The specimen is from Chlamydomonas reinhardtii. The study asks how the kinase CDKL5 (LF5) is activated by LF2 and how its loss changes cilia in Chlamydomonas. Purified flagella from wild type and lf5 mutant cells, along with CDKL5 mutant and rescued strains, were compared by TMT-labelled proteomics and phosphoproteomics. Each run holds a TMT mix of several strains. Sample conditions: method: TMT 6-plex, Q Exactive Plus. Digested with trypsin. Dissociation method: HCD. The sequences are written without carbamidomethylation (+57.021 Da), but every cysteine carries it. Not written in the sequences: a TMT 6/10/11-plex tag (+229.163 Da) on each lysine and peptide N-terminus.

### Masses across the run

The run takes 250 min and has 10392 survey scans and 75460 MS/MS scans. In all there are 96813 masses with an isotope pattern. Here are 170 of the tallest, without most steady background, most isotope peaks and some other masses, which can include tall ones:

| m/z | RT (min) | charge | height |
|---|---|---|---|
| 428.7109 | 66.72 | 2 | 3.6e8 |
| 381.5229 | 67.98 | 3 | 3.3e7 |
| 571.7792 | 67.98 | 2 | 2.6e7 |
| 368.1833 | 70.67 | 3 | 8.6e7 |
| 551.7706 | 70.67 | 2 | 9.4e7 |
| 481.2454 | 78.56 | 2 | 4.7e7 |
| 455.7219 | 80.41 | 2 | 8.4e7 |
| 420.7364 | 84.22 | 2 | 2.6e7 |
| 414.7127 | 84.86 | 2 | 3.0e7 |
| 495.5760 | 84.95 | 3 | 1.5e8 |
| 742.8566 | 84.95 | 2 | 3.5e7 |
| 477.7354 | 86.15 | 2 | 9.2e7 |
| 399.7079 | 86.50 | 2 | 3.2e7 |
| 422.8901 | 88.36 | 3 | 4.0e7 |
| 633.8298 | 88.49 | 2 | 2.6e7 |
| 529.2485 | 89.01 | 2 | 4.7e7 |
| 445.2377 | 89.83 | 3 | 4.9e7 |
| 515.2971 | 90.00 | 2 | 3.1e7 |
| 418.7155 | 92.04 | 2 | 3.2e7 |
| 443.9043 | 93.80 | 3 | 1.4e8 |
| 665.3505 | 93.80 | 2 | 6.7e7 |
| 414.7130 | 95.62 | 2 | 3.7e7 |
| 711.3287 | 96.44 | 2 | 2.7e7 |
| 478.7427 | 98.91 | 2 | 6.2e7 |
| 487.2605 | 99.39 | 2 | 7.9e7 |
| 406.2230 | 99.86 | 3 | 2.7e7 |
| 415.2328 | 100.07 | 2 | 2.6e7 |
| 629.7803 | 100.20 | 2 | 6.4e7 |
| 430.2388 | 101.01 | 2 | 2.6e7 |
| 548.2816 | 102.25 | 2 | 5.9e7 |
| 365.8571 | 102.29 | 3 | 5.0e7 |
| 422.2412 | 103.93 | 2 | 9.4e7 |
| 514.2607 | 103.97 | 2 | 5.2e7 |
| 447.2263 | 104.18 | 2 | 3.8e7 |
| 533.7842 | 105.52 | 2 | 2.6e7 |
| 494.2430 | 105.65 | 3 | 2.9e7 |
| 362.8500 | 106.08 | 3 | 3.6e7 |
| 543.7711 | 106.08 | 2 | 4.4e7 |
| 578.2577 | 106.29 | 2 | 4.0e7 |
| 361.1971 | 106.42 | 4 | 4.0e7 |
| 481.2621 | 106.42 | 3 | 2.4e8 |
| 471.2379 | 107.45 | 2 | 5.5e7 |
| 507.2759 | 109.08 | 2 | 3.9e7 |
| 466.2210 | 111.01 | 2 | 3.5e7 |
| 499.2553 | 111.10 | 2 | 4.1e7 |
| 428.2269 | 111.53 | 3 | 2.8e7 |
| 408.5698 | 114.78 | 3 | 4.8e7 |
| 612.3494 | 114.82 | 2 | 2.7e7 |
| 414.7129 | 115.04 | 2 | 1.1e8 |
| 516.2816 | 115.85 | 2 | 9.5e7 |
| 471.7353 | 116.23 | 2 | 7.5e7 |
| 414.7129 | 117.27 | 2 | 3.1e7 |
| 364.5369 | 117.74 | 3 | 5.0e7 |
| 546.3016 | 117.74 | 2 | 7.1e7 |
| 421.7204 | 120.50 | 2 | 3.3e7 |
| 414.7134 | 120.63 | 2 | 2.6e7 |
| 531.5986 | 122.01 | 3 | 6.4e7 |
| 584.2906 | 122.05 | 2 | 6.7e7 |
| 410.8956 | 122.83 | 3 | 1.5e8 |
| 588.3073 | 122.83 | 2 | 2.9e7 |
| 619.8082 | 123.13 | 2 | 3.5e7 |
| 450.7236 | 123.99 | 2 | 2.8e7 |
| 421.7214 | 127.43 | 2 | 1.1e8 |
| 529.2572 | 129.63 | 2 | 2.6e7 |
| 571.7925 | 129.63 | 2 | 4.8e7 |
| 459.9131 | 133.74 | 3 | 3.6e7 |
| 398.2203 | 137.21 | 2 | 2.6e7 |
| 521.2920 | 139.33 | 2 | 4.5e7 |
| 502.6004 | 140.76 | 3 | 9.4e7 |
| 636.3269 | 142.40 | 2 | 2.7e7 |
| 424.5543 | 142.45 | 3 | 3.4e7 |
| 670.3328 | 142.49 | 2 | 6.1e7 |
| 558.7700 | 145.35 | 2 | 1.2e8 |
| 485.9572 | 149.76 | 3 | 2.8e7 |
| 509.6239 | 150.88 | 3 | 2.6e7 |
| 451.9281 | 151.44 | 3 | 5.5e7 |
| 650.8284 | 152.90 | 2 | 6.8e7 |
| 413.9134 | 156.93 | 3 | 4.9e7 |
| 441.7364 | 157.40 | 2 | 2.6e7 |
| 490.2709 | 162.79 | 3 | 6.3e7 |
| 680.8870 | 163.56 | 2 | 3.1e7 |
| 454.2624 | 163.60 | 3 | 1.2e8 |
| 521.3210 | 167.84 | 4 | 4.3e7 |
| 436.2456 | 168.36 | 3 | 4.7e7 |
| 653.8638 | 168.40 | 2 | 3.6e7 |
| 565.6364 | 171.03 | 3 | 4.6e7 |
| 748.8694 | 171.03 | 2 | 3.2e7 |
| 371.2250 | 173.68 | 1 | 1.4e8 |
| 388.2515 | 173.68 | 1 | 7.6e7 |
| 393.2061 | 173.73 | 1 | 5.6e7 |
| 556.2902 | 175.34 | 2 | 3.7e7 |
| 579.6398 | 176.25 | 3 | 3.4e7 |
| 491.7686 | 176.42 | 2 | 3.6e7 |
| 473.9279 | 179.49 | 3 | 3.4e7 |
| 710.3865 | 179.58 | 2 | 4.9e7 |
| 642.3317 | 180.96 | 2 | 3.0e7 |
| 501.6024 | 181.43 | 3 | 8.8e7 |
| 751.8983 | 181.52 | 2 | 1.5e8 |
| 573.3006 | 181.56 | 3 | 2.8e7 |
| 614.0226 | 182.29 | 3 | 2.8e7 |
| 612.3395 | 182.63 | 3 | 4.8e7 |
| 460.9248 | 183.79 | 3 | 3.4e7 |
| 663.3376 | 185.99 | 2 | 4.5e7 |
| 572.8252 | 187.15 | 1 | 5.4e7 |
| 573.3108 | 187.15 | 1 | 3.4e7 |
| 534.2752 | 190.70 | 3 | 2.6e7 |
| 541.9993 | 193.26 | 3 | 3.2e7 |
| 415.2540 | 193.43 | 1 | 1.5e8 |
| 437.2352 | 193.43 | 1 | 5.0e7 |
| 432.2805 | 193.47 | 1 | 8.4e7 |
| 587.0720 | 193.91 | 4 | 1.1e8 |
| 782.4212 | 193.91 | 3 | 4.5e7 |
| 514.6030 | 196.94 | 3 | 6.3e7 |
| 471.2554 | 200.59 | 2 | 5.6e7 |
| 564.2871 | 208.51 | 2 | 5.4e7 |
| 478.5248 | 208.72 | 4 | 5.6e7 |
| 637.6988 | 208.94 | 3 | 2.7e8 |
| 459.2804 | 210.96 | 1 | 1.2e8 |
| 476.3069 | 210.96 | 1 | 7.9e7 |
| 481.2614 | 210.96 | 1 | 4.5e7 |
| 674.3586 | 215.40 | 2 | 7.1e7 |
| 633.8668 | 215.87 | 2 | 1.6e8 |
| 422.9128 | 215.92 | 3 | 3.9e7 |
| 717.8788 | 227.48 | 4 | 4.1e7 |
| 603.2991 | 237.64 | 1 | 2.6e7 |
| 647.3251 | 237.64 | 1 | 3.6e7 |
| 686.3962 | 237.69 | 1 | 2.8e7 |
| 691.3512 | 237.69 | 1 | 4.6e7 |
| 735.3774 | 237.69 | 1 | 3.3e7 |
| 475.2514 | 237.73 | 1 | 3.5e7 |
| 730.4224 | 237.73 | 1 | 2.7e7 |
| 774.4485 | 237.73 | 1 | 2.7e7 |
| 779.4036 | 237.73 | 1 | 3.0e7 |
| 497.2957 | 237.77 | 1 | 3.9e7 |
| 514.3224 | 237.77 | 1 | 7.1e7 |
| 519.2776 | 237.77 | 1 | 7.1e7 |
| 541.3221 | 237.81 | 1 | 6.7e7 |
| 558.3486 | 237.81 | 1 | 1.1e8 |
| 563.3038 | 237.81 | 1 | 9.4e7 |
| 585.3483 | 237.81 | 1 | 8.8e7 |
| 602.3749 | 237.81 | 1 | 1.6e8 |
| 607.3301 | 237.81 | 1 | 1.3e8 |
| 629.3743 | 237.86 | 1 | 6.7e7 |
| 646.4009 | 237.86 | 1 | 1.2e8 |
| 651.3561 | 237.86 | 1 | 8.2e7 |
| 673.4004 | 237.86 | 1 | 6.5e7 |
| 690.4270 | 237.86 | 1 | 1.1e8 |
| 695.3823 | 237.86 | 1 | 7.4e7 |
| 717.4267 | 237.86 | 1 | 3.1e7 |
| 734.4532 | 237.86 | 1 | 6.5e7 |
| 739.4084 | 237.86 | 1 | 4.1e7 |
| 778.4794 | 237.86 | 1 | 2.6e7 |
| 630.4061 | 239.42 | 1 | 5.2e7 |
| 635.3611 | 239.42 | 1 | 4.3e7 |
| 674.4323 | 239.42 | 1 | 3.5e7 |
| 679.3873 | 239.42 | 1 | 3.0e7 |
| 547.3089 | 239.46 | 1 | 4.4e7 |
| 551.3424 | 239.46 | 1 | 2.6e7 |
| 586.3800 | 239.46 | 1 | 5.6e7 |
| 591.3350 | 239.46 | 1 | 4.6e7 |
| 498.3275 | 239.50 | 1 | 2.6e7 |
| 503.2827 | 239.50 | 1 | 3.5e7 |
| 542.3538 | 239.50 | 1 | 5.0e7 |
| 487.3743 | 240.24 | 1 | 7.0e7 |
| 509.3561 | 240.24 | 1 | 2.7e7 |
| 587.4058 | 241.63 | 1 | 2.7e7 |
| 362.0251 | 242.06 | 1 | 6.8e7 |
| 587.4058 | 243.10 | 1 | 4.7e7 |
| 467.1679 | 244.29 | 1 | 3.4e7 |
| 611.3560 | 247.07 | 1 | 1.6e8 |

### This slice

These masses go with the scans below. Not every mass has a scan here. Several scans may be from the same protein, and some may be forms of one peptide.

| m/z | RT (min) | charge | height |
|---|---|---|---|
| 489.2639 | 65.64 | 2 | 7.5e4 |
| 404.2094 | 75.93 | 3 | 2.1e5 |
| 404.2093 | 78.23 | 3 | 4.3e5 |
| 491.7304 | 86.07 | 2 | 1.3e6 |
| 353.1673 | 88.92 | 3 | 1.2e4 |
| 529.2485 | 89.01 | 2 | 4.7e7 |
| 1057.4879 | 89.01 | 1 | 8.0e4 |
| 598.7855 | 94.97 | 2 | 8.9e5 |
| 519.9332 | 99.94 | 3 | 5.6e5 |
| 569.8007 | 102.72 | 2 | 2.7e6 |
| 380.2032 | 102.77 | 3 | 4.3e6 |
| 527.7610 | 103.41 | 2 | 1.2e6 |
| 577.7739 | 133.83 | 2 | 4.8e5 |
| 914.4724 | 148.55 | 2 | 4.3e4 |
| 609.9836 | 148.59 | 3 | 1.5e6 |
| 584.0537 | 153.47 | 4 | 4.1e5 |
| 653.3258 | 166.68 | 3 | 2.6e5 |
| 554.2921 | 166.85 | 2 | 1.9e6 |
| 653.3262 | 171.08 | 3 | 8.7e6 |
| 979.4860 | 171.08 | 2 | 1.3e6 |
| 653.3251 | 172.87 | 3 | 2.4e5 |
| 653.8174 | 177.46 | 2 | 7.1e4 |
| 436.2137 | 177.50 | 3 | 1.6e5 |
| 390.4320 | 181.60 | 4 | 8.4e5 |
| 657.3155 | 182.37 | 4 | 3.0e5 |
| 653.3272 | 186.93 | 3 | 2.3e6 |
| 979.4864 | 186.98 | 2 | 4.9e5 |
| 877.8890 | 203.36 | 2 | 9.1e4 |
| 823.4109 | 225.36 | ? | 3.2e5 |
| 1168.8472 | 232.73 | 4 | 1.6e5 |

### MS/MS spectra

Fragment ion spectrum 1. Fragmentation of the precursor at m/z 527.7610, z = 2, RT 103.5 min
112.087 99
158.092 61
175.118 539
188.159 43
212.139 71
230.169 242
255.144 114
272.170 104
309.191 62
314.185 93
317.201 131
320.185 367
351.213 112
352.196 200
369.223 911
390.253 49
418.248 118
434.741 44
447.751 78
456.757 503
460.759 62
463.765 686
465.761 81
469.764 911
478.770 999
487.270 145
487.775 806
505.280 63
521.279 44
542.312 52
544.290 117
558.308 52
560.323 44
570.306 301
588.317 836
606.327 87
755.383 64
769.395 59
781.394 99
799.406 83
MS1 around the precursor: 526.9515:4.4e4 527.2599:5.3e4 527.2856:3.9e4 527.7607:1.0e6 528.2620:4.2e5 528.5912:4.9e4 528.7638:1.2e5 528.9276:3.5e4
Proposed sequence: STST(ph)PPR
Confidence: probable, 90%
Alternatives: STS(ph)TPPR - outside chance, 5%
Annotation (best match): immonium R-NH3 112.087; y1-NH3 158.092; y1 175.118; intact tag 230.169; y2-NH3 255.144; y2 272.170; b1 317.201; y3-H2O 351.213; y3-NH3 352.196; y3 369.223; a2 390.253; b2 418.248; precursor-H3PO4²⁺ 478.770; b3-H2O 487.270; b3 505.280; b4-H3PO4 588.317

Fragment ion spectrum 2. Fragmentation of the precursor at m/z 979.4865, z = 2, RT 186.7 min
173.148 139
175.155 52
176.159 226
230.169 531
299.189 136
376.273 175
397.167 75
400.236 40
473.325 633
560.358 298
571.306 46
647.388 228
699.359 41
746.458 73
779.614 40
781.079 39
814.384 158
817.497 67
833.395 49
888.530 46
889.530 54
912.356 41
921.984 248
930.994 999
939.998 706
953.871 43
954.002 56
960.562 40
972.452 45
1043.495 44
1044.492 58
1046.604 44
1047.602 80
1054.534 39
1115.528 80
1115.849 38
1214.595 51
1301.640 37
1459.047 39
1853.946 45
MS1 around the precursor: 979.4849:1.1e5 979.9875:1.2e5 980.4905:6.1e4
Proposed sequence: S(ph)TGGGGADSAAAVSSPK
Confidence: secure, 99%
Alternatives: none close
Annotation: intact tag 230.169; y1 376.273; b1 397.167; b2-H3PO4 400.236; y2 473.325; y3 560.358; b5-H3PO4 571.306; y4 647.388; b7-H3PO4 699.359; y5 746.458; b8-H3PO4 814.384; y6 817.497; y7 888.530; b8 912.356; b10-H3PO4 972.452; b11-H3PO4 1043.495; y9 1046.604

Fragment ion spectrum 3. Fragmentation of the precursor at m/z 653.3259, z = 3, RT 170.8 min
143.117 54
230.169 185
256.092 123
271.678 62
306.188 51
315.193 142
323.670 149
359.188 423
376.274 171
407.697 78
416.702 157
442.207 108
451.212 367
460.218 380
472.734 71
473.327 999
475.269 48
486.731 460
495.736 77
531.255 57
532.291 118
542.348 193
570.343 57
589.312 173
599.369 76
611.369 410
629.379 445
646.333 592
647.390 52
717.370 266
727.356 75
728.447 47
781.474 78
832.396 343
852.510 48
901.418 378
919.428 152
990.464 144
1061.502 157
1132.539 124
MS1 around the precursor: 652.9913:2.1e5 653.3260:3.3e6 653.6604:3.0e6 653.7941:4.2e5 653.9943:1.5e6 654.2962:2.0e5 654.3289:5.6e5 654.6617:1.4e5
Proposed sequence: STGGGGADSAAAVSS(ph)PK
Confidence: secure, 98%
Alternatives: none close
Annotation: intact tag 230.169; y3-H3PO4²⁺ 271.678; y4-H3PO4²⁺ 315.193; y1 376.274; y2 473.327; b3 475.269; b4 532.291; y3-H3PO4 542.348; b5 589.312; y4-H3PO4 629.379; b6 646.333; b7 717.370; y4 727.356; y5-H3PO4 728.447; b8 832.396; b9-H2O 901.418; b9 919.428; b10 990.464; b11 1061.502; b12 1132.539

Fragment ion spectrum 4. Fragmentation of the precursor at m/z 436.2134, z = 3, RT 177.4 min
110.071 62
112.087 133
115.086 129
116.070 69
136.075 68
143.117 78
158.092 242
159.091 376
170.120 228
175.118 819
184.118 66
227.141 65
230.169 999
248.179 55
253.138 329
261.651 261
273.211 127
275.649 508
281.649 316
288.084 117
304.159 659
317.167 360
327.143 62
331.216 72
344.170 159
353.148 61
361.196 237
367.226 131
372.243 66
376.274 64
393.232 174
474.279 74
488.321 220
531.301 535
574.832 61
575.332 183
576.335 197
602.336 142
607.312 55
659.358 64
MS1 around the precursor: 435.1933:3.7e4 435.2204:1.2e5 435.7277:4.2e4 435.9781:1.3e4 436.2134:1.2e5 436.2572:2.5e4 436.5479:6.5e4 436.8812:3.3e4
Proposed sequence: HS(ph)NGAGLWR
Confidence: secure, 99%
Alternatives: none close
Annotation: immonium H 110.071; immonium R-NH3 112.087; y1-NH3 158.092; immonium W 159.091; y1 175.118; b1²⁺ 184.118; intact tag 230.169; b3-H3PO4²⁺ 275.649; b4-H3PO4²⁺ 304.159; y2-NH3 344.170; b4²⁺ 353.148; y2 361.196; b1 367.226; y3 474.279; y4 531.301; y5 602.336; b4-H3PO4 607.312; y6 659.358

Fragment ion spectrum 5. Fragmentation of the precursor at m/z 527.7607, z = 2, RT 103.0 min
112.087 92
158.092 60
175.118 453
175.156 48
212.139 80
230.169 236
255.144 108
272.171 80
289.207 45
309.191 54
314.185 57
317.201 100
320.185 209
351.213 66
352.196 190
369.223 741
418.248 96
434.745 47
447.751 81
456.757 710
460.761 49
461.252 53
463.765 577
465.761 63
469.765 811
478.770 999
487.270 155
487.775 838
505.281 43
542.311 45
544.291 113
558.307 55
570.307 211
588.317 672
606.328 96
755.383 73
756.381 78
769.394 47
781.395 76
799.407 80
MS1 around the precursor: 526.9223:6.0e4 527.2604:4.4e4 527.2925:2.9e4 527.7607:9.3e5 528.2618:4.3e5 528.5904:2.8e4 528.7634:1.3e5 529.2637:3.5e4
The same precursor as scan 1. Shared peaks include scan 1's b1, b2, b3, y1, y2 and y3.
Proposed sequence: STST(ph)PPR
Confidence: probable, 90%
Alternatives: STS(ph)TPPR - outside chance, 10%
Annotation (best match): immonium R-NH3 112.087; y1-NH3 158.092; y1 175.118; intact tag 230.169; y2-NH3 255.144; y2 272.171; a1 289.207; b1 317.201; y3-H2O 351.213; y3-NH3 352.196; y3 369.223; b2 418.248; precursor-H3PO4²⁺ 478.770; b3-H2O 487.270; b3 505.281; b4-H3PO4 588.317

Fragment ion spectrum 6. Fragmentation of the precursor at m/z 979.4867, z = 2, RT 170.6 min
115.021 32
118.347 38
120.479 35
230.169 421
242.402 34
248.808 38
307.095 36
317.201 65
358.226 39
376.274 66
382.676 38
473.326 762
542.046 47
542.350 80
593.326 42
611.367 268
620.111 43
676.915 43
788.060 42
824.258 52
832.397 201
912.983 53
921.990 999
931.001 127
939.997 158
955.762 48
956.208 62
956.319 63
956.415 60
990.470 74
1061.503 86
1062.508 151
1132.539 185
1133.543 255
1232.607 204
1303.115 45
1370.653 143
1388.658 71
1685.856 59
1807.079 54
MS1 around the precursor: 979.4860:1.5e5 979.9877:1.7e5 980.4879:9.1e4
The same neutral mass as scan 3, in a different charge state and at about the same time. Shared peaks include scan 3's b8, b10, b11, b12, y1 and y2.
Proposed sequence: STGGGGADSAAAVSS(ph)PK
Confidence: probable, 95%
Alternatives: none close
Annotation: intact tag 230.169; b1 317.201; y1 376.274; y2 473.326; y3-H3PO4 542.350; b8 832.397; b10 990.470; b11 1061.503; b12 1132.539; b12 isotope 1133.543

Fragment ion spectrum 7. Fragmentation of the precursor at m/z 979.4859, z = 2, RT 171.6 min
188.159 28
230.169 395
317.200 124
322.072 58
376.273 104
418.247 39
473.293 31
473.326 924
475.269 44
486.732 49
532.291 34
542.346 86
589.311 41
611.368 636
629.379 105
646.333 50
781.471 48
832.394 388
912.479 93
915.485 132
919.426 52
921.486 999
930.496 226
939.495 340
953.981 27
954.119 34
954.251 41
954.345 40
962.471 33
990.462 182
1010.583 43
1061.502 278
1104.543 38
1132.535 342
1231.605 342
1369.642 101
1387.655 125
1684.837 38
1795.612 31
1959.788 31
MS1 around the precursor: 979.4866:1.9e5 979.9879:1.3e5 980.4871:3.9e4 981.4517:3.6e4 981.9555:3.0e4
The same neutral mass as scan 3, in a different charge state. Recurring here: scan 3's b6, b8, b9, b10, b11, b12, y1 and y2.
Proposed sequence: STGGGGADSAAAVSS(ph)PK
Confidence: secure, 98%
Alternatives: none close
Annotation: intact tag 230.169; b1 317.200; y1 376.273; b2 418.247; y2 473.326; b3 475.269; b4 532.291; y3-H3PO4 542.346; b5 589.311; y4-H3PO4 629.379; b6 646.333; b8 832.394; b9 919.426; precursor-H3PO4²⁺ 930.496; a10 962.471; b10 990.462; b11 1061.502; a12 1104.543; b12 1132.535; b13 1231.605; y12 1369.642; b15-H3PO4 1387.655

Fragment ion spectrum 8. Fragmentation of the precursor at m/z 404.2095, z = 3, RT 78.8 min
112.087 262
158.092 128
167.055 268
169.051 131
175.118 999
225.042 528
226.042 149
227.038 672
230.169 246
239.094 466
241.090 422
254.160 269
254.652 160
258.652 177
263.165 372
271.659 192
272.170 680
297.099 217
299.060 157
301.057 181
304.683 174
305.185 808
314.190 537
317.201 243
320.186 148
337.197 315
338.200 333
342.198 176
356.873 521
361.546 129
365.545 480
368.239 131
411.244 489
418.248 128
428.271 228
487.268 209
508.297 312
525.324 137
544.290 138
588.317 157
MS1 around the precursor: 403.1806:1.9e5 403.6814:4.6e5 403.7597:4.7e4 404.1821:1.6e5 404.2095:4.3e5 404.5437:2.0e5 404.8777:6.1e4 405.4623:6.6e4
Compared with scan 1, this peptide measures about 156.10 Da heavier. Recurring here: scan 1's b1, b2 and y1. Moved by the same mass: that scan's y2 to 428.271 (y3 here), y3 to 525.324 (y4 here).
Proposed sequence: STST(ph)PPRR
Confidence: favoured, 80%
Alternatives: STS(ph)TPPRR - outside chance, 15%
Annotation (best match): immonium R-NH3 112.087; y1-NH3 158.092; y1 175.118; intact tag 230.169; y4-NH3²⁺ 254.652; y4²⁺ 263.165; y5-H3PO4²⁺ 304.683; y2-NH3 314.190; b1 317.201; y3-NH3 411.244; b2 418.248; y3 428.271; b3-H2O 487.268; y4-NH3 508.297; y4 525.324; b4-H3PO4 588.317

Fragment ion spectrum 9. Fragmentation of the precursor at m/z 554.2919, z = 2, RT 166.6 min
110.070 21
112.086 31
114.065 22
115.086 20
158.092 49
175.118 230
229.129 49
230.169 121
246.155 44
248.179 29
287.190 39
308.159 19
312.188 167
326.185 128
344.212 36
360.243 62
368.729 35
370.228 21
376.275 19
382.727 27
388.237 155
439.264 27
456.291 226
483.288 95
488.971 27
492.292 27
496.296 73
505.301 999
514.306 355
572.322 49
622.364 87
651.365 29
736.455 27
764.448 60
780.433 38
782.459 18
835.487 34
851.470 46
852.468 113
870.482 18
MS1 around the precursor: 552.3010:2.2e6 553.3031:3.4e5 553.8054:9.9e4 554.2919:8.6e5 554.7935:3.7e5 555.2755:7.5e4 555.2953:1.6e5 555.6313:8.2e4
Proposed sequence: GTPS(ph)PLAR
Confidence: secure, 99%
Alternatives: none close
Annotation: immonium R-NH3 112.086; y1-NH3 158.092; y1 175.118; y2-NH3 229.129; intact tag 230.169; y2 246.155; b1 287.190; a2 360.243; b2-H2O 370.228; b2 388.237; y4-NH3 439.264; y4 456.291; precursor-H3PO4²⁺ 505.301; y6-H3PO4 622.364; b5-H3PO4 651.365; b6-H3PO4 764.448; b7-H3PO4 835.487

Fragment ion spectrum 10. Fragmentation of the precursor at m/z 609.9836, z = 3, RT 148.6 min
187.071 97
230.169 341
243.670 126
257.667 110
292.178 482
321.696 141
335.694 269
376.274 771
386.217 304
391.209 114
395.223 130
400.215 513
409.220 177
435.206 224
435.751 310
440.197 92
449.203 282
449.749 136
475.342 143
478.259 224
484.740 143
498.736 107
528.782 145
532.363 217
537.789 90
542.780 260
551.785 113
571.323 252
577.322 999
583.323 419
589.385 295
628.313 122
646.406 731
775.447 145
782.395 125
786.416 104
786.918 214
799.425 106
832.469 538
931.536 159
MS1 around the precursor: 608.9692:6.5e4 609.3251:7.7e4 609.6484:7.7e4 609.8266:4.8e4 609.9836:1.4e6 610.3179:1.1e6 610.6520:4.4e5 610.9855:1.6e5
Proposed sequence: RQS(ph)SEVGEGGGVK
Confidence: probable, 90%
Alternatives: RQSS(ph)EVGEGGGVK - outside chance, 5%
Annotation (best match): internal GE 187.071; intact tag 230.169; b2²⁺ 257.667; b3-H3PO4²⁺ 292.178; b4-H3PO4²⁺ 335.694; y1 376.274; b5-H3PO4²⁺ 400.215; b5-H2O²⁺ 440.197; b5²⁺ 449.203; b6-H3PO4²⁺ 449.749; y2 475.342; b7-H3PO4²⁺ 478.259; b6²⁺ 498.736; y3 532.363; b8-H3PO4²⁺ 542.780; precursor-H3PO4³⁺ 577.322; y4 589.385; b11-H3PO4²⁺ 628.313; y5 646.406; y6 775.447; b5-H3PO4 799.425; y7 832.469; y8 931.536

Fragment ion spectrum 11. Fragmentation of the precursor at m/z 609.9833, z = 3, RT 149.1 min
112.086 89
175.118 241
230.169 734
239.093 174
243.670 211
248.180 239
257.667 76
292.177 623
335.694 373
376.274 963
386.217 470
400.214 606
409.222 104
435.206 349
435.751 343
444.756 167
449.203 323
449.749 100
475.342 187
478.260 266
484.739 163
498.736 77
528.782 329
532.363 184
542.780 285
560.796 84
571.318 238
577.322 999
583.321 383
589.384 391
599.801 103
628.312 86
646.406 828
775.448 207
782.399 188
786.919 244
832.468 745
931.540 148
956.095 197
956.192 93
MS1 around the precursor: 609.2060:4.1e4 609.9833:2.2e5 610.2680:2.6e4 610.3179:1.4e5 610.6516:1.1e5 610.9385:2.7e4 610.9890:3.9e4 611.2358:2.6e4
The same precursor as scan 10. The peaks in common include scan 10's y1, y2, y3, y4, y5, y6, y7 and y8.
Proposed sequence: RQS(ph)SEVGEGGGVK
Confidence: probable, 85%
Alternatives: RQSS(ph)EVGEGGGVK - outside chance, 10%
Annotation (best match): immonium R-NH3 112.086; intact tag 230.169; b2²⁺ 257.667; b3-H3PO4²⁺ 292.177; b4-H3PO4²⁺ 335.694; y1 376.274; b5-H3PO4²⁺ 400.214; b5²⁺ 449.203; b6-H3PO4²⁺ 449.749; y2 475.342; b7-H3PO4²⁺ 478.260; b6²⁺ 498.736; y3 532.363; b8-H3PO4²⁺ 542.780; precursor-H3PO4³⁺ 577.322; y4 589.384; b10-H3PO4²⁺ 599.801; b11-H3PO4²⁺ 628.312; y5 646.406; y6 775.448; y7 832.468; y8 931.540

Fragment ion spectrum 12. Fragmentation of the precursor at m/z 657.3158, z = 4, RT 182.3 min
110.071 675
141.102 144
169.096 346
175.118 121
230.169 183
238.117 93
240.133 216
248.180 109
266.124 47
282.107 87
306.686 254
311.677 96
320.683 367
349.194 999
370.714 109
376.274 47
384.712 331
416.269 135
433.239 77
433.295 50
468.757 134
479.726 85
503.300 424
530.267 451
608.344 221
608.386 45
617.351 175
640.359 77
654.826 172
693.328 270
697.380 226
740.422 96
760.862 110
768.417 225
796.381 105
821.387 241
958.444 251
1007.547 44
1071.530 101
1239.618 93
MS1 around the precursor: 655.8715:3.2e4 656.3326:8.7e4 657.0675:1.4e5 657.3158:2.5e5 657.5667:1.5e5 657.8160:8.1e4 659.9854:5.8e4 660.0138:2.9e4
Proposed sequence: SVSHGAPAAPDS(ph)PALHQYPSGGGR picked at isotope +1
Confidence: secure, 99%
Alternatives: none close
Annotation: immonium H 110.071; internal AP-CO 141.102; internal AP 169.096; y1 175.118; intact tag 230.169; internal APA 240.133; internal HQ 266.124; b4-H2O²⁺ 311.677; b4²⁺ 320.683; b5²⁺ 349.194; b6²⁺ 384.712; b2 416.269; b7²⁺ 433.239; b8²⁺ 468.757; y9²⁺ 479.726; b3 503.300; y6 530.267; b4 640.359; y13-H3PO4²⁺ 654.826; y7 693.328; b5 697.380; a6 740.422; y15-H3PO4²⁺ 760.862; b6 768.417; y16-H3PO4²⁺ 796.381; y8 821.387; y9 958.444; b9 1007.547; y10 1071.530; y12 1239.618

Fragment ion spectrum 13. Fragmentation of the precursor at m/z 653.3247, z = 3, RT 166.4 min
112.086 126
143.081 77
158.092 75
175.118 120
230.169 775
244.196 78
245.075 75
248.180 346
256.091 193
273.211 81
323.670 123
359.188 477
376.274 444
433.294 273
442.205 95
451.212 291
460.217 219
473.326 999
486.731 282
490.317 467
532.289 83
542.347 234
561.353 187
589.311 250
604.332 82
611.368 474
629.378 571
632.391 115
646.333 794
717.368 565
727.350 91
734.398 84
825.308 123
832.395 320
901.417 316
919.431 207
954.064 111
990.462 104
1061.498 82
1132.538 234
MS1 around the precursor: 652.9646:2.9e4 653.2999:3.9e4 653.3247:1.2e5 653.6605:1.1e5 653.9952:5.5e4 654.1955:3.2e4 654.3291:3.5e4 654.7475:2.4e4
The same precursor as scan 3, but 4 min earlier. The peaks in common include scan 3's b8, b9, b10, b11, b12, y1, y2 and y4.
Proposed sequence: STGGGGADSAAAVSS(ph)PK
Confidence: probable, 95%
Alternatives: none close
Annotation: internal AA 143.081; intact tag 230.169; y1 376.274; y2 473.326; b4 532.289; y3-H3PO4 542.347; b5 589.311; y4-H3PO4 629.378; b6 646.333; b7 717.368; y4 727.350; b8 832.395; b9-H2O 901.417; b9 919.431; b10 990.462; b11 1061.498; b12 1132.538

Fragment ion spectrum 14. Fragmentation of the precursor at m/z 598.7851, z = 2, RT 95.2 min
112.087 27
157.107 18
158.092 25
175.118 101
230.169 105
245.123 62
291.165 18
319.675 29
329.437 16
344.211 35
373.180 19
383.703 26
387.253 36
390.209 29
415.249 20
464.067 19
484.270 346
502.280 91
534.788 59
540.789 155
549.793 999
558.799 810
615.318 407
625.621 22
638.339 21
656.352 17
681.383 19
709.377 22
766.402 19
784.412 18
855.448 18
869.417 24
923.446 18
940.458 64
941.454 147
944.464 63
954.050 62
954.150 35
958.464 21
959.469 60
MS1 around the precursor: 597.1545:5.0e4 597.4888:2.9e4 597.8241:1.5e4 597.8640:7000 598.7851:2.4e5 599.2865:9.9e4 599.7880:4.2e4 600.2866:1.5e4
Proposed sequence: GGAS(ph)PGAGASR
Confidence: secure, 99%
Alternatives: none close
Annotation: immonium R-NH3 112.087; y1-H2O 157.107; y1-NH3 158.092; y1 175.118; intact tag 230.169; y2-NH3 245.123; b2 344.211; y4-NH3 373.180; a3 387.253; y4 390.209; b3 415.249; b4-H3PO4 484.270; precursor-H3PO4²⁺ 549.793; y7 615.318; b6-H3PO4 638.339; b7-H3PO4 709.377; b8-H3PO4 766.402

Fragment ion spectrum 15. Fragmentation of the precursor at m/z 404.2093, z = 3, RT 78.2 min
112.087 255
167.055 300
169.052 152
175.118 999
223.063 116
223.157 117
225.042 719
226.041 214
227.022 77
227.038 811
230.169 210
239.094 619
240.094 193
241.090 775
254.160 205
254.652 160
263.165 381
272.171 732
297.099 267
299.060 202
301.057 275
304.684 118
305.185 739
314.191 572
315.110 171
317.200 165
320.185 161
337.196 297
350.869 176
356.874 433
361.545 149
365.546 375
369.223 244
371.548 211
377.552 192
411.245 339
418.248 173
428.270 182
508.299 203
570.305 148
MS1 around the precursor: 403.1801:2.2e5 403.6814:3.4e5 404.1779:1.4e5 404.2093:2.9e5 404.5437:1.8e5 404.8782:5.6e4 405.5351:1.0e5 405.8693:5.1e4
Relative to scan 1, the neutral mass is about 156.10 Da heavier. The peaks in common include that scan's b1, b2 and y1. Shifted by that mass: that scan's y2 to 428.270 (y3 here).
Proposed sequence: STST(ph)PPRR
Confidence: probable, 90%
Alternatives: STS(ph)TPPRR - outside chance, 5%
Annotation (best match): immonium R-NH3 112.087; y1 175.118; intact tag 230.169; y4-NH3²⁺ 254.652; y4²⁺ 263.165; y5-H3PO4²⁺ 304.684; y2-NH3 314.191; b1 317.200; precursor-H3PO4³⁺ 371.548; y3-NH3 411.245; b2 418.248; y3 428.270; y4-NH3 508.299

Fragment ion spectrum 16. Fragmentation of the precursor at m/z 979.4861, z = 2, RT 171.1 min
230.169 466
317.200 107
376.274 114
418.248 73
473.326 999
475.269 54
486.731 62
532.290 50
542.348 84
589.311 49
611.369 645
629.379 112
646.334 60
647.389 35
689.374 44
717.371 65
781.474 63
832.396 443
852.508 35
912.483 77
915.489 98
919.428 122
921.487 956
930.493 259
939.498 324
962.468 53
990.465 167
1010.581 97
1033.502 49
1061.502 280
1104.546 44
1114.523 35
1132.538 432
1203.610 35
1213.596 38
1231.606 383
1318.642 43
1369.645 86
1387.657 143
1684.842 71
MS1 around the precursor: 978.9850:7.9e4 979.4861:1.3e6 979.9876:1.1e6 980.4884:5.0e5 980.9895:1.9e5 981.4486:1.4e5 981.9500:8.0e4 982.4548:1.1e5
The same precursor as scan 7. Shared peaks include that scan's b9, b10, b11, b12, b13, y1, y2 and y12.
Proposed sequence: STGGGGADSAAAVSS(ph)PK
Confidence: secure, 99%
Alternatives: none close
Annotation: intact tag 230.169; b1 317.200; y1 376.274; b2 418.248; y2 473.326; b3 475.269; b4 532.290; y3-H3PO4 542.348; b5 589.311; y4-H3PO4 629.379; b6 646.334; a7 689.374; b7 717.371; b8 832.396; b9 919.428; precursor-H3PO4²⁺ 930.493; a10 962.468; b10 990.465; a11 1033.502; b11 1061.502; a12 1104.546; b12-H2O 1114.523; b12 1132.538; a13 1203.610; b13-H2O 1213.596; b13 1231.606; b14 1318.642; y12 1369.645; b15-H3PO4 1387.657

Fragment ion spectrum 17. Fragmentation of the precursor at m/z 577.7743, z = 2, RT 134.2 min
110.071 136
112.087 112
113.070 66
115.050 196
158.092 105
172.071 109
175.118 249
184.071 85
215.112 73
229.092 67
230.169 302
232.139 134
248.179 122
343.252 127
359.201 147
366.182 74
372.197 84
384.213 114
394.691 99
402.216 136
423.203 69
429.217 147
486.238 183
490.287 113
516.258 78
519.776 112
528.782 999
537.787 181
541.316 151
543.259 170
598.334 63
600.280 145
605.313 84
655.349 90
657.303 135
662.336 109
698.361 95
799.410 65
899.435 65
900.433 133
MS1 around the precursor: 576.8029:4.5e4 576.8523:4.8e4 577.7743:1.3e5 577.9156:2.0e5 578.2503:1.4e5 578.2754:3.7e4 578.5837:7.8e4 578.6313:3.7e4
Proposed sequence: GDNLS(ph)PSR
Confidence: probable, 95%
Alternatives: none close
Annotation: immonium R-NH3 112.087; y1-NH3 158.092; y1 175.118; intact tag 230.169; y3 359.201; b2-H2O 384.213; b2 402.216; b3 516.258; precursor-H3PO4²⁺ 528.782; y5-H3PO4 541.316; y6-H3PO4 655.349; b5-H3PO4 698.361

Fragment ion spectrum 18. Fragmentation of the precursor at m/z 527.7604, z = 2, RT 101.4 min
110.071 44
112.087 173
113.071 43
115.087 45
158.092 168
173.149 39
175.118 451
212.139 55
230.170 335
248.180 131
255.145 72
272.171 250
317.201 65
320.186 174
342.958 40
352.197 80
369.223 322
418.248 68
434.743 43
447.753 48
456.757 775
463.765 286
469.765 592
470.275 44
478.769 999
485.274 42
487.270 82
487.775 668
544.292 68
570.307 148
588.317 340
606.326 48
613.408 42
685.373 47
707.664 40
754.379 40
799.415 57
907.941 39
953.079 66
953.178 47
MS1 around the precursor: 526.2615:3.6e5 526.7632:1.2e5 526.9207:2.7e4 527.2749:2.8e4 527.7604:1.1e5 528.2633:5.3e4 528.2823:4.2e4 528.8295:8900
Same precursor as scan 5, but 2 min earlier. A modification may sit on another residue here, which would move the fragments between the two sites. Shared peaks include that scan's b1, b2, y1, y2 and y3.
Proposed sequence: STS(ph)TPPR
Confidence: favoured, 80%
Alternatives: STST(ph)PPR - outside chance, 15%
Annotation (best match): immonium R-NH3 112.087; y1-NH3 158.092; y1 175.118; intact tag 230.170; y2-NH3 255.145; y2 272.171; b1 317.201; y3-NH3 352.197; y3 369.223; b2 418.248; y4 470.275; precursor-H3PO4²⁺ 478.769; b3-H3PO4 487.270; b4-H3PO4 588.317; b5-H3PO4 685.373

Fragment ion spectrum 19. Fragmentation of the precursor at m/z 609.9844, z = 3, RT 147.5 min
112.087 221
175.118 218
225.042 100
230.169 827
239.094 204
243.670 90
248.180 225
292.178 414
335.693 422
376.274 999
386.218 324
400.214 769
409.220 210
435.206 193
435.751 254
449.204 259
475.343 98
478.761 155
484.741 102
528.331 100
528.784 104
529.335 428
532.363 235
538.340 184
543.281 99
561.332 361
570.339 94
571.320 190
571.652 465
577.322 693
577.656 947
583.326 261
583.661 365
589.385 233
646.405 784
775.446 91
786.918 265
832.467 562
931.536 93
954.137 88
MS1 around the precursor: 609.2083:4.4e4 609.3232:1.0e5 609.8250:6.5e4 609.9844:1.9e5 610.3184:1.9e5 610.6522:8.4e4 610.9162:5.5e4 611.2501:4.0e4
The same precursor as scan 10. Shared peaks include that scan's y1, y2, y3, y4, y5, y6, y7 and y8.
Proposed sequence: RQS(ph)SEVGEGGGVK
Confidence: probable, 85%
Alternatives: RQSS(ph)EVGEGGGVK - outside chance, 10%
Annotation (best match): immonium R-NH3 112.087; intact tag 230.169; b3-H3PO4²⁺ 292.178; b4-H3PO4²⁺ 335.693; y1 376.274; b5-H3PO4²⁺ 400.214; b5²⁺ 449.204; y2 475.343; y3 532.363; precursor-H3PO4³⁺ 577.322; precursor-H3PO4³⁺ isotope 577.656; y4 589.385; y5 646.405; y6 775.446; y7 832.467; y8 931.536

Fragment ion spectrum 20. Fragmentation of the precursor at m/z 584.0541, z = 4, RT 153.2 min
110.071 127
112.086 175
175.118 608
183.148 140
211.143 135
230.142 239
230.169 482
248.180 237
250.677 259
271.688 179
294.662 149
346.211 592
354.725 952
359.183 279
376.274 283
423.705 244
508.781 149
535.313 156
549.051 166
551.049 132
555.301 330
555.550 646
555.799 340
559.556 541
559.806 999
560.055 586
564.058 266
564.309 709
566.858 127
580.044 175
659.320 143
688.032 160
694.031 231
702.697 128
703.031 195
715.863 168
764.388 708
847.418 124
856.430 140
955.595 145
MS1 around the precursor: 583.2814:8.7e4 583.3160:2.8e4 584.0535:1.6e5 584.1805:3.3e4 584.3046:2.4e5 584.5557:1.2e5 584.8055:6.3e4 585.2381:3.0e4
Proposed sequence: RRPS(ph)PLLTQEEEEQRR
Confidence: secure, 99%
Alternatives: none close
Annotation: immonium R-NH3 112.086; y1 175.118; y3²⁺ 230.142; intact tag 230.169; b2²⁺ 271.688; y4²⁺ 294.662; b4-H3PO4²⁺ 354.725; y5²⁺ 359.183; y6²⁺ 423.705; b6²⁺ 508.781; precursor-H3PO4⁴⁺ 559.556; precursor-H3PO4⁴⁺ isotope 559.806; precursor-H3PO4⁴⁺ 2nd isotope 560.055; b8-H3PO4²⁺ 566.858; y10²⁺ 659.320; y11²⁺ 715.863; y12²⁺ 764.388; y14-H3PO4²⁺ 847.418

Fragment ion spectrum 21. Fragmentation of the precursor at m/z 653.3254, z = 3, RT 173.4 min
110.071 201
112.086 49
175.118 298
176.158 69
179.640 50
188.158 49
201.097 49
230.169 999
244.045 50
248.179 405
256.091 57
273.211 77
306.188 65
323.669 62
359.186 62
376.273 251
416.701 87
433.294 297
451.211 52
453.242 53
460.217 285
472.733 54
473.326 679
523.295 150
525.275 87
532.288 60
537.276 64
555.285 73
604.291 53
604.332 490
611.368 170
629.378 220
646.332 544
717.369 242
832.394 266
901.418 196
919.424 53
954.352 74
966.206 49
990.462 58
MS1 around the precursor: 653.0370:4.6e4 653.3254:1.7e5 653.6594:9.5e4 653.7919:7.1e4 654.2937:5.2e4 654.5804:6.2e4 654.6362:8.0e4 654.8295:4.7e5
Same precursor as scan 3, but 3 min later. Recurring here: scan 3's b4, b6, b7, b8, b9, b10, y1 and y2.
Proposed sequence: STGGGGADSAAAVSS(ph)PK
Confidence: favoured, 80%
Alternatives: STGGGGADSAAAVS(ph)SPK - outside chance, 15%
Annotation (best match): intact tag 230.169; y1 376.273; y2 473.326; b4 532.288; y4-H3PO4 629.378; b6 646.332; b7 717.369; b8 832.394; b9-H2O 901.418; b9 919.424; b10 990.462

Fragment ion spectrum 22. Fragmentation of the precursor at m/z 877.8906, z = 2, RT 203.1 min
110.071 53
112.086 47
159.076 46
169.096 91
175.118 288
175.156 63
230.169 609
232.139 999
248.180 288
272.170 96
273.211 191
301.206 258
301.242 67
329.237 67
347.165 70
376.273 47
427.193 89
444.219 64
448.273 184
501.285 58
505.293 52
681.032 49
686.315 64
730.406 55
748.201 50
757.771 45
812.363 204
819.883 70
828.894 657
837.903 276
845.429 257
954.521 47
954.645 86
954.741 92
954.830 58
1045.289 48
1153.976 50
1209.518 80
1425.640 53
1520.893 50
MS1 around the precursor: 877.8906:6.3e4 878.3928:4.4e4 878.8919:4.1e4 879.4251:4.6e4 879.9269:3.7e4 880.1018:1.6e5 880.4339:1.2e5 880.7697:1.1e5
Proposed sequence: AFGPGADGS(ph)GGGAPN(deam)GR
Confidence: favoured, 65%
Alternatives: none close
Annotation: immonium R-NH3 112.086; internal AP 169.096; y1 175.118; intact tag 230.169; y2 232.139; a1 273.211; b1 301.206; y3 347.165; y4-NH3 427.193; y4 444.219; b2 448.273; b3 505.293; y8 686.315; b6 730.406; y10-H3PO4 812.363; precursor-H3PO4²⁺ 828.894; b7 845.429; y15-H3PO4 1209.518; b15-H3PO4 1425.640

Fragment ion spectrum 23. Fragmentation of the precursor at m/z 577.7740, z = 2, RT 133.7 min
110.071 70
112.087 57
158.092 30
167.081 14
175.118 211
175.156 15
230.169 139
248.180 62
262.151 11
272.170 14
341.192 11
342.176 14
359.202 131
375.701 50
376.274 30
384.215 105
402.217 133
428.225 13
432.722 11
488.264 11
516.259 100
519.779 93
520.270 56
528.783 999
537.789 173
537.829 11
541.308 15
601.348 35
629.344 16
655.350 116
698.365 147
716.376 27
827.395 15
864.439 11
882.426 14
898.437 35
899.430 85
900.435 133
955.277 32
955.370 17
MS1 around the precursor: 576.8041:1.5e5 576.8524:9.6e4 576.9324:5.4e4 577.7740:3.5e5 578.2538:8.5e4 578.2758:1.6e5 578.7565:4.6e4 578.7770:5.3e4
Same precursor as scan 17. Recurring here: scan 17's b2, b3, y1 and y3.
Proposed sequence: GDNLS(ph)PSR
Confidence: secure, 99%
Alternatives: none close
Annotation: immonium R-NH3 112.087; y1-NH3 158.092; y1 175.118; intact tag 230.169; y2 262.151; y3-H2O 341.192; y3-NH3 342.176; y3 359.202; b2 402.217; y4-H3PO4 428.225; a3 488.264; b3 516.259; precursor-H3PO4²⁺ 528.783; y5-H3PO4 541.308; a4 601.348; b4 629.344; y6-H3PO4 655.350; b5-H3PO4 698.365

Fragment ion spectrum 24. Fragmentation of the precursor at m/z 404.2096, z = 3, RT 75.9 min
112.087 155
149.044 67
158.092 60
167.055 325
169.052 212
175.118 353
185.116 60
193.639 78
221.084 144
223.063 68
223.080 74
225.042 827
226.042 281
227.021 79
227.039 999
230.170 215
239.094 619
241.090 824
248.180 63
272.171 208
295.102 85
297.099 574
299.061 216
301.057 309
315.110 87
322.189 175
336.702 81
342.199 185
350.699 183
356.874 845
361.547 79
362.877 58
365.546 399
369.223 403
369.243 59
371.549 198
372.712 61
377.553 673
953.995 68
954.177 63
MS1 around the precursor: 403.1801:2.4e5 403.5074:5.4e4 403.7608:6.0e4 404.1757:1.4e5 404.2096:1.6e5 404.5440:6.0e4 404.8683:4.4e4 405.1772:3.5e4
Compared with scan 1, the neutral mass is about 156.10 Da heavier. Shared peaks include that scan's y1, y2 and y3.
Proposed sequence: RSTS(ph)TPPR
Confidence: uncertain, 50%
Alternatives: RSTST(ph)PPR - outside chance, 25%; RST(ph)STPPR - outside chance, 15%; RS(ph)TSTPPR - outside chance, 10%
Annotation (best match): immonium R-NH3 112.087; y1-NH3 158.092; y1 175.118; y3²⁺ 185.116; b1²⁺ 193.639; intact tag 230.170; y2 272.171; b4-H3PO4²⁺ 322.189; y3 369.223; precursor-H3PO4³⁺ 371.549; b5-H3PO4²⁺ 372.712

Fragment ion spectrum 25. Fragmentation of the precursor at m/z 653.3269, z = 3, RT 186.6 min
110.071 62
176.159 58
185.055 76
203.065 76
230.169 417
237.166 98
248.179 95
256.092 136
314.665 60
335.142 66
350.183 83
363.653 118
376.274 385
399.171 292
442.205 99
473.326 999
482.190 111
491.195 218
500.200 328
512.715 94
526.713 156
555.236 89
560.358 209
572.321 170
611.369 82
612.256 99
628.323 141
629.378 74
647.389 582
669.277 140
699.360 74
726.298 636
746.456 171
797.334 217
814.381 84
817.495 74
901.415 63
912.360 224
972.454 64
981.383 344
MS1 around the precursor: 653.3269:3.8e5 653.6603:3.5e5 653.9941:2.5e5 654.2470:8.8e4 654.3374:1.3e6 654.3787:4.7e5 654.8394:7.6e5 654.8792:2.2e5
Same neutral mass as scan 2, at another charge and at about the same time. The peaks in common include that scan's b8, y1, y2, y3, y4, y5 and y6.
Proposed sequence: S(ph)TGGGGADSAAAVSSPK
Confidence: uncertain, 55%
Alternatives: ST(ph)GGGGADSAAAVSSPK - uncertain, 45%
Annotation (best match): internal DS-H2O 185.055; internal DS 203.065; intact tag 230.169; y2²⁺ 237.166; y1 376.274; y2 473.326; b3 555.236; y3 560.358; b4 612.256; b6-H3PO4 628.323; y4-H2O 629.378; y4 647.389; b5 669.277; b7-H3PO4 699.360; b6 726.298; y5 746.456; b7 797.334; b8-H3PO4 814.381; y6 817.495; b9-H3PO4 901.415; b8 912.360; b10-H3PO4 972.454; b9-H2O 981.383

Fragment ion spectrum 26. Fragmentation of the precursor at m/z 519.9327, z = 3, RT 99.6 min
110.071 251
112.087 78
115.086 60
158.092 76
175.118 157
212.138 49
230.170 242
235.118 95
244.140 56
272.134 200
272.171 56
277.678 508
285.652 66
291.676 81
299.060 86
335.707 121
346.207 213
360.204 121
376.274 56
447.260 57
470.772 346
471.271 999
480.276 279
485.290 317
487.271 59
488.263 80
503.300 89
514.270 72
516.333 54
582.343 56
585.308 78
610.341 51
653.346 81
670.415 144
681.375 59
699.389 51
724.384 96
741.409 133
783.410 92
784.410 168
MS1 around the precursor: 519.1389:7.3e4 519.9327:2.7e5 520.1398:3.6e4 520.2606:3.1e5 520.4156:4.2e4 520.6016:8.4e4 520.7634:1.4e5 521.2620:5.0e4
Proposed sequence: SVS(ph)PHAGAGGRPR
Confidence: favoured, 65%
Alternatives: S(ph)VSPHAGAGGRPR - outside chance, 35%
Annotation (best match): immonium H 110.071; immonium R-NH3 112.087; y1-NH3 158.092; y1 175.118; intact tag 230.170; y2 272.171; b5-H3PO4²⁺ 360.204; y4 485.290; precursor-H3PO4³⁺ 487.271; y10²⁺ 488.263; b4-H3PO4 582.343; y7-NH3 653.346; y8-NH3 724.384; y8 741.409

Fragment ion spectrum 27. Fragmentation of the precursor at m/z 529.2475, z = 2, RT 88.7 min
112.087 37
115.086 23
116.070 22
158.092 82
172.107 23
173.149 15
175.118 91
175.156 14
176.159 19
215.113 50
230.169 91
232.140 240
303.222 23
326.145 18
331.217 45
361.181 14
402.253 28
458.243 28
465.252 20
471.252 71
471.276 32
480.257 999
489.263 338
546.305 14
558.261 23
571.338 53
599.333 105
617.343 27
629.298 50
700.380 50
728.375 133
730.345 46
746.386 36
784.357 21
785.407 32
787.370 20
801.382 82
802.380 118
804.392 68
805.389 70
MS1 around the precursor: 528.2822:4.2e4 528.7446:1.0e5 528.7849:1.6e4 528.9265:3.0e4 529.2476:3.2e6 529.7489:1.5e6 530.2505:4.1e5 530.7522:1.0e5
Proposed sequence: TAS(ph)GAEGR
Confidence: secure, 99%
Alternatives: none close
Annotation: immonium R-NH3 112.087; y1-NH3 158.092; y1 175.118; y2-NH3 215.113; intact tag 230.169; y2 232.140; a1 303.222; b1 331.217; y3 361.181; b2 402.253; b3-H3PO4 471.276; precursor-H3PO4²⁺ 480.257; y6-H3PO4 558.261; b5-H3PO4 599.333; y7-H3PO4 629.298; b6-H3PO4 728.375

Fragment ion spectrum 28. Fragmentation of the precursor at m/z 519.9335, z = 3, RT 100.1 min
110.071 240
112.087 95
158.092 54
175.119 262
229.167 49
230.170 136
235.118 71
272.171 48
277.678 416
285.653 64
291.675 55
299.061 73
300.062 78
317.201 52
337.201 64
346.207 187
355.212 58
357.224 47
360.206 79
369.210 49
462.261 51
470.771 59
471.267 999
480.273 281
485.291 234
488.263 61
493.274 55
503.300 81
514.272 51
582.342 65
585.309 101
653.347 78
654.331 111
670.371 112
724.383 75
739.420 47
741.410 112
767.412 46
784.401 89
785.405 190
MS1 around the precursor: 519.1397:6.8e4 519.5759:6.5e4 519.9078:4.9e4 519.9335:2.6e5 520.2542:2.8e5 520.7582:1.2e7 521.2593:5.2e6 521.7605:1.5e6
Proposed sequence: SVS(ph)PHAGAGGRPR
Confidence: probable, 95%
Alternatives: none close
Annotation: immonium H 110.071; immonium R-NH3 112.087; y1-NH3 158.092; y1 175.119; intact tag 230.170; y2 272.171; b1 317.201; b5-H3PO4²⁺ 360.206; y4 485.291; y10²⁺ 488.263; b4-H3PO4 582.342; y7-NH3 653.347; y7 670.371; y8-NH3 724.383; y8 741.410

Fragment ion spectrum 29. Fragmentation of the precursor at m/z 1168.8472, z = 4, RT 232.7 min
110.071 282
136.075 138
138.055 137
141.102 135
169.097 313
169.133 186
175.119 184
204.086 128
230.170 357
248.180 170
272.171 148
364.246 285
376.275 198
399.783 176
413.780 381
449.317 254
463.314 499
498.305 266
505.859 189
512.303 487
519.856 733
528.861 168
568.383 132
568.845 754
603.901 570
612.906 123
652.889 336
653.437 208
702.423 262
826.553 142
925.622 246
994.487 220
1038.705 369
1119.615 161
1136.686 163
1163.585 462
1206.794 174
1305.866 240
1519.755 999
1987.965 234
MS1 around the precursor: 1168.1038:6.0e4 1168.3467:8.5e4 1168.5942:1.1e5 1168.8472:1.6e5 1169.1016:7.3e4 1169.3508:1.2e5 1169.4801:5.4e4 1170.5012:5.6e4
Proposed sequence: AKS(ph)VVLPAVPVSM(ox)NYTNEDIPFSHPSATPLTSCYGLPR picked at isotope +2
Confidence: favoured, 80%
Alternatives: none close
Annotation: immonium H 110.071; immonium Y 136.075; internal PA-CO 141.102; internal PA 169.097; y1 175.119; intact tag 230.170; y2 272.171; b3-H3PO4²⁺ 364.246; b4-H3PO4²⁺ 413.780; b5-H3PO4²⁺ 463.314; b5²⁺ 512.303; b6-H3PO4²⁺ 519.856; b7-H3PO4²⁺ 568.383; b6²⁺ 568.845; b8-H3PO4²⁺ 603.901; b8²⁺ 652.889; b9-H3PO4²⁺ 653.437; b9²⁺ 702.423; b4-H3PO4 826.553; b5-H3PO4 925.622; y18²⁺ 994.487; b6-H3PO4 1038.705; b6 1136.686; y10 1163.585; b8-H3PO4 1206.794; b9-H3PO4 1305.866; y14 1519.755; y18 1987.965

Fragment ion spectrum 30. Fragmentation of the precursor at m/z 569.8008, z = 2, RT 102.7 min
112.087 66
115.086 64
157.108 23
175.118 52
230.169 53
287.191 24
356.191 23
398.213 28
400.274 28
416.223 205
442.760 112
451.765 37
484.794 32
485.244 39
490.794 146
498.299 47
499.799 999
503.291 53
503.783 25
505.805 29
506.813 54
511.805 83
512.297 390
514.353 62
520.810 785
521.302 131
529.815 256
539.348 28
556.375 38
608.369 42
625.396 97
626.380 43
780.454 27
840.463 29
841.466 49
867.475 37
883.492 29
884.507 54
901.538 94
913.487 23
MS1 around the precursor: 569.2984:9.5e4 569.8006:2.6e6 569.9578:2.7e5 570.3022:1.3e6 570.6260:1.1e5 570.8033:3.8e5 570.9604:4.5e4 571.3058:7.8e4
Proposed sequence: GLRS(ph)PGSR
Confidence: probable, 90%
Alternatives: GLRSPGS(ph)R - outside chance, 10%
Annotation (best match): immonium R-NH3 112.087; y1-H2O 157.108; y1 175.118; intact tag 230.169; b1 287.191; y4-H2O 398.213; b2 400.274; y4 416.223; y5-H3PO4 485.244; precursor-H3PO4²⁺ 520.810; b3-NH3 539.348; b3 556.375; b4-H3PO4 625.396

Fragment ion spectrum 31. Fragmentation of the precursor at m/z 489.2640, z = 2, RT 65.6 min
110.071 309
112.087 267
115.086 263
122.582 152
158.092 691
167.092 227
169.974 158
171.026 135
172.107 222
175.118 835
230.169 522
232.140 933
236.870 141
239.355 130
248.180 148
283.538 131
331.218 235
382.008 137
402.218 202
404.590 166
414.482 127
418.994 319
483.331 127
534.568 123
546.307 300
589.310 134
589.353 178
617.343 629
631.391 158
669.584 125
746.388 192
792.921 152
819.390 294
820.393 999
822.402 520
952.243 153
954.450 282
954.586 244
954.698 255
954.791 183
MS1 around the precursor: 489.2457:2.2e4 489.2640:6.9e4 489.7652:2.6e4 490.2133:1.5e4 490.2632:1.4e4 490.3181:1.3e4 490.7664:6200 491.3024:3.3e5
Compared with scan 27, the neutral mass is about 79.97 Da lighter. Shared peaks include scan 27's b1, y1 and y2.
Proposed sequence: TASGAEGR
Confidence: favoured, 75%
Alternatives: none close
Annotation: immonium R-NH3 112.087; y1-NH3 158.092; y1 175.118; intact tag 230.169; y2 232.140; b1 331.218; b4 546.307; a5 589.353; b5 617.343; b6 746.388

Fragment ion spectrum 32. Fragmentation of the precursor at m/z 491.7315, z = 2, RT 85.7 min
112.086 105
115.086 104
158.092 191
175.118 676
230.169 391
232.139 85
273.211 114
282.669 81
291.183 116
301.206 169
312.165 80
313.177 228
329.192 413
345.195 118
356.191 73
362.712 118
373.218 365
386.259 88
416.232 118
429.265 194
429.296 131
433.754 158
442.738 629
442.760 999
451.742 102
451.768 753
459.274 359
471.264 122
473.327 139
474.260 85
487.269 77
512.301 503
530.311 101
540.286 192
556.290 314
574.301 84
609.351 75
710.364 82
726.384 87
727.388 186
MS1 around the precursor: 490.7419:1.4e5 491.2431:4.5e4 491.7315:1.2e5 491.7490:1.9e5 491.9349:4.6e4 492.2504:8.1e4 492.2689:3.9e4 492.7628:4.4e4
Proposed sequence: DAAS(ph)PGR
Confidence: probable, 85%
Alternatives: none close
Annotation: immonium R-NH3 112.086; y1-NH3 158.092; y1 175.118; intact tag 230.169; y2 232.139; y3-NH3 312.165; y3 329.192; b1 345.195; b2 416.232; precursor-H3PO4²⁺ 442.738; a3 459.274; b3 487.269; y6-H3PO4 540.286; b4-H3PO4 556.290; b6-H3PO4 710.364

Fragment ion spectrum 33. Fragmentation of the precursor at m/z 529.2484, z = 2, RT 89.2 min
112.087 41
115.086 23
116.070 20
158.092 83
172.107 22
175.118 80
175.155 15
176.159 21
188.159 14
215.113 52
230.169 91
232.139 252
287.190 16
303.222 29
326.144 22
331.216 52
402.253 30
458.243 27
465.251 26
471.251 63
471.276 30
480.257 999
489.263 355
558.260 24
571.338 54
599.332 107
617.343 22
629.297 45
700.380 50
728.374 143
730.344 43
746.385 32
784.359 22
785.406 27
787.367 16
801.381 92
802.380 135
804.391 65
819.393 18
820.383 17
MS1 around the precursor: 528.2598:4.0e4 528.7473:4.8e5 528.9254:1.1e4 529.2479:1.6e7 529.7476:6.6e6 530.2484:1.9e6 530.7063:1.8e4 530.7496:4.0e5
Same precursor as scan 27. Recurring here: that scan's b1, b2, y1 and y2.
Proposed sequence: TAS(ph)GAEGR
Confidence: secure, 99%
Alternatives: none close
Annotation: immonium R-NH3 112.087; y1-NH3 158.092; y1 175.118; y2-NH3 215.113; intact tag 230.169; y2 232.139; a1 303.222; b1 331.216; b2 402.253; b3-H3PO4 471.276; precursor-H3PO4²⁺ 480.257; y6-H3PO4 558.260; b5-H3PO4 599.332; y7-H3PO4 629.297; b6-H3PO4 728.374; b7-H3PO4 785.406

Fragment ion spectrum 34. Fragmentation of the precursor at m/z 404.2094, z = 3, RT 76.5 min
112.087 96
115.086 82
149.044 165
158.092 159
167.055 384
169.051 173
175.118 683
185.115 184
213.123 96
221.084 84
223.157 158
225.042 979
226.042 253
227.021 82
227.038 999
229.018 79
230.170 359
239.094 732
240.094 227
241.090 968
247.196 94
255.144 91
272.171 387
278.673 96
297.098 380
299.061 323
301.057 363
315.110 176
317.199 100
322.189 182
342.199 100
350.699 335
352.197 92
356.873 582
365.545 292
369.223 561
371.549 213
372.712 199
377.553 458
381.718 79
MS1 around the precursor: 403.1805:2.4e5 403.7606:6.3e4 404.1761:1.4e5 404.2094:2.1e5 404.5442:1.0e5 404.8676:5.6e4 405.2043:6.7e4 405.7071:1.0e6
Proposed sequence: RSTST(ph)PPR
Confidence: outside chance, 30%
Alternatives: RSTS(ph)TPPR - outside chance, 25%; RST(ph)STPPR - outside chance, 15%; RS(ph)TSTPPR - outside chance, 10%
Annotation (best match): immonium R-NH3 112.087; y1-NH3 158.092; y1 175.118; y3²⁺ 185.115; intact tag 230.170; y2-NH3 255.144; y2 272.171; b3-H2O²⁺ 278.673; b4-H2O²⁺ 322.189; y3-NH3 352.197; y3 369.223; precursor-H3PO4³⁺ 371.549; b5-H3PO4²⁺ 372.712

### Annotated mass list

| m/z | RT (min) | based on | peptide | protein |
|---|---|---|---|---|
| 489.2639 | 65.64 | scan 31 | TASGAEGR (uncertain) | Uncharacterized protein (A0A2K3DXH3), if the peptide is right |
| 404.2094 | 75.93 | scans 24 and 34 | RSTS(ph)TPPR (site uncertain) | Uncharacterized protein (A0A2K3DXH3) |
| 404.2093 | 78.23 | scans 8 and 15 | STST(ph)PPRR (site uncertain) | Uncharacterized protein (A0A2K3DXH3) |
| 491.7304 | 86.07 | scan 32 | DAAS(ph)PGR | Uncharacterized protein (A0A2K3DXH3) |
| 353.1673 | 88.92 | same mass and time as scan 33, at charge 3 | TAS(ph)GAEGR | Uncharacterized protein (A0A2K3DXH3) |
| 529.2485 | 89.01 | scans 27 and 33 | TAS(ph)GAEGR | Uncharacterized protein (A0A2K3DXH3) |
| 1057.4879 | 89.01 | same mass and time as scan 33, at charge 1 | TAS(ph)GAEGR | Uncharacterized protein (A0A2K3DXH3) |
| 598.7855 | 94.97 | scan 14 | GGAS(ph)PGAGASR | Cyclic nucleotide-binding domain-containing protein (A0A2K3E1G8) |
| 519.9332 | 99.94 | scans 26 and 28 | SVS(ph)PHAGAGGRPR | Cyclic nucleotide-binding domain-containing protein (A0A2K3E1G8) |
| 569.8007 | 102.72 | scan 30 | GLRS(ph)PGSR (site uncertain) | Cyclic nucleotide-binding domain-containing protein (A0A2K3E1G8) |
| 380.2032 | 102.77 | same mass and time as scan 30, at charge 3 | GLRS(ph)PGSR (site uncertain) | Cyclic nucleotide-binding domain-containing protein (A0A2K3E1G8) |
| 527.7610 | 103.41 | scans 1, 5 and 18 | STST(ph)PPR (site uncertain) | Uncharacterized protein (A0A2K3DXH3) |
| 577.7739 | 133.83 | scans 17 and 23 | GDNLS(ph)PSR | Cyclic nucleotide-binding domain-containing protein (A0A2K3E1G8) |
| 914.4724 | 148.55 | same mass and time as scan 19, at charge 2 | RQS(ph)SEVGEGGGVK (site uncertain) | Cyclic nucleotide-binding domain-containing protein (A0A2K3E1G8) |
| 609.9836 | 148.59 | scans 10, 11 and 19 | RQS(ph)SEVGEGGGVK (site uncertain) | Cyclic nucleotide-binding domain-containing protein (A0A2K3E1G8) |
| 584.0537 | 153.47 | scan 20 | RRPS(ph)PLLTQEEEEQRR | Cyclic nucleotide-binding domain-containing protein (A0A2K3E1G8) |
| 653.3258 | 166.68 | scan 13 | STGGGGADSAAAVSS(ph)PK | Uncharacterized protein (A0A2K3DXH3) |
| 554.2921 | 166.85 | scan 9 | GTPS(ph)PLAR | Cyclic nucleotide-binding domain-containing protein (A0A2K3E1G8) |
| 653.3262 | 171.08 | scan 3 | STGGGGADSAAAVSS(ph)PK | Uncharacterized protein (A0A2K3DXH3) |
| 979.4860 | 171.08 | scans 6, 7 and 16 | STGGGGADSAAAVSS(ph)PK | Uncharacterized protein (A0A2K3DXH3) |
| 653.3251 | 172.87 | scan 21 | STGGGGADSAAAVSS(ph)PK (site uncertain) | Uncharacterized protein (A0A2K3DXH3) |
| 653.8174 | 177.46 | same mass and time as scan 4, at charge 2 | HS(ph)NGAGLWR | Cyclic nucleotide-binding domain-containing protein (A0A2K3E1G8) |
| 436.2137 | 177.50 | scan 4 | HS(ph)NGAGLWR | Cyclic nucleotide-binding domain-containing protein (A0A2K3E1G8) |
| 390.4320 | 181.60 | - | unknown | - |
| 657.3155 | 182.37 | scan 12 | SVSHGAPAAPDS(ph)PALHQYPSGGGR picked at isotope +1 | Cyclic nucleotide-binding domain-containing protein (A0A2K3E1G8) |
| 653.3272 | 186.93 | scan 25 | S(ph)TGGGGADSAAAVSSPK (site uncertain) | Uncharacterized protein (A0A2K3DXH3) |
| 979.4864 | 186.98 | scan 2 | S(ph)TGGGGADSAAAVSSPK | Uncharacterized protein (A0A2K3DXH3) |
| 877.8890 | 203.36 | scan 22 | AFGPGADGS(ph)GGGAPN(deam)GR (uncertain) | Cyclic nucleotide-binding domain-containing protein (A0A2K3E1G8), if the peptide is right |
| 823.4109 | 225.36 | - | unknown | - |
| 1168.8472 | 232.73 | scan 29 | AKS(ph)VVLPAVPVSM(ox)NYTNEDIPFSHPSATPLTSCYGLPR picked at isotope +2 (uncertain) | Uncharacterized protein (A0A2K3DXH3), if the peptide is right |

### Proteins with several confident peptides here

- Scans 1, 2, 3, 5, 6, 7, 8, 13, 15, 16, 18, 21, 24, 25, 27, 32, 33 and 34: 6 peptides of Uncharacterized protein (CHLRE_03g176600v5, A0A2K3DXH3). These scans cover residues 143-150, 160-176, 272-280 and 328-334 of its 390 residues. Scans 29 and 31 may belong here too.
- Scans 4, 9, 10, 11, 12, 14, 17, 19, 20, 23, 26, 28 and 30: 9 peptides of Cyclic nucleotide-binding domain-containing protein (CHLRE_02g093850v5, A0A2K3E1G8). These scans cover residues 709-721, 1034-1049, 1060-1072, 1127-1134, 1483-1490, 1596-1606, 1689-1712, 2154-2161 and 2194-2202 of its 2431 residues. Scan 22 may belong here too.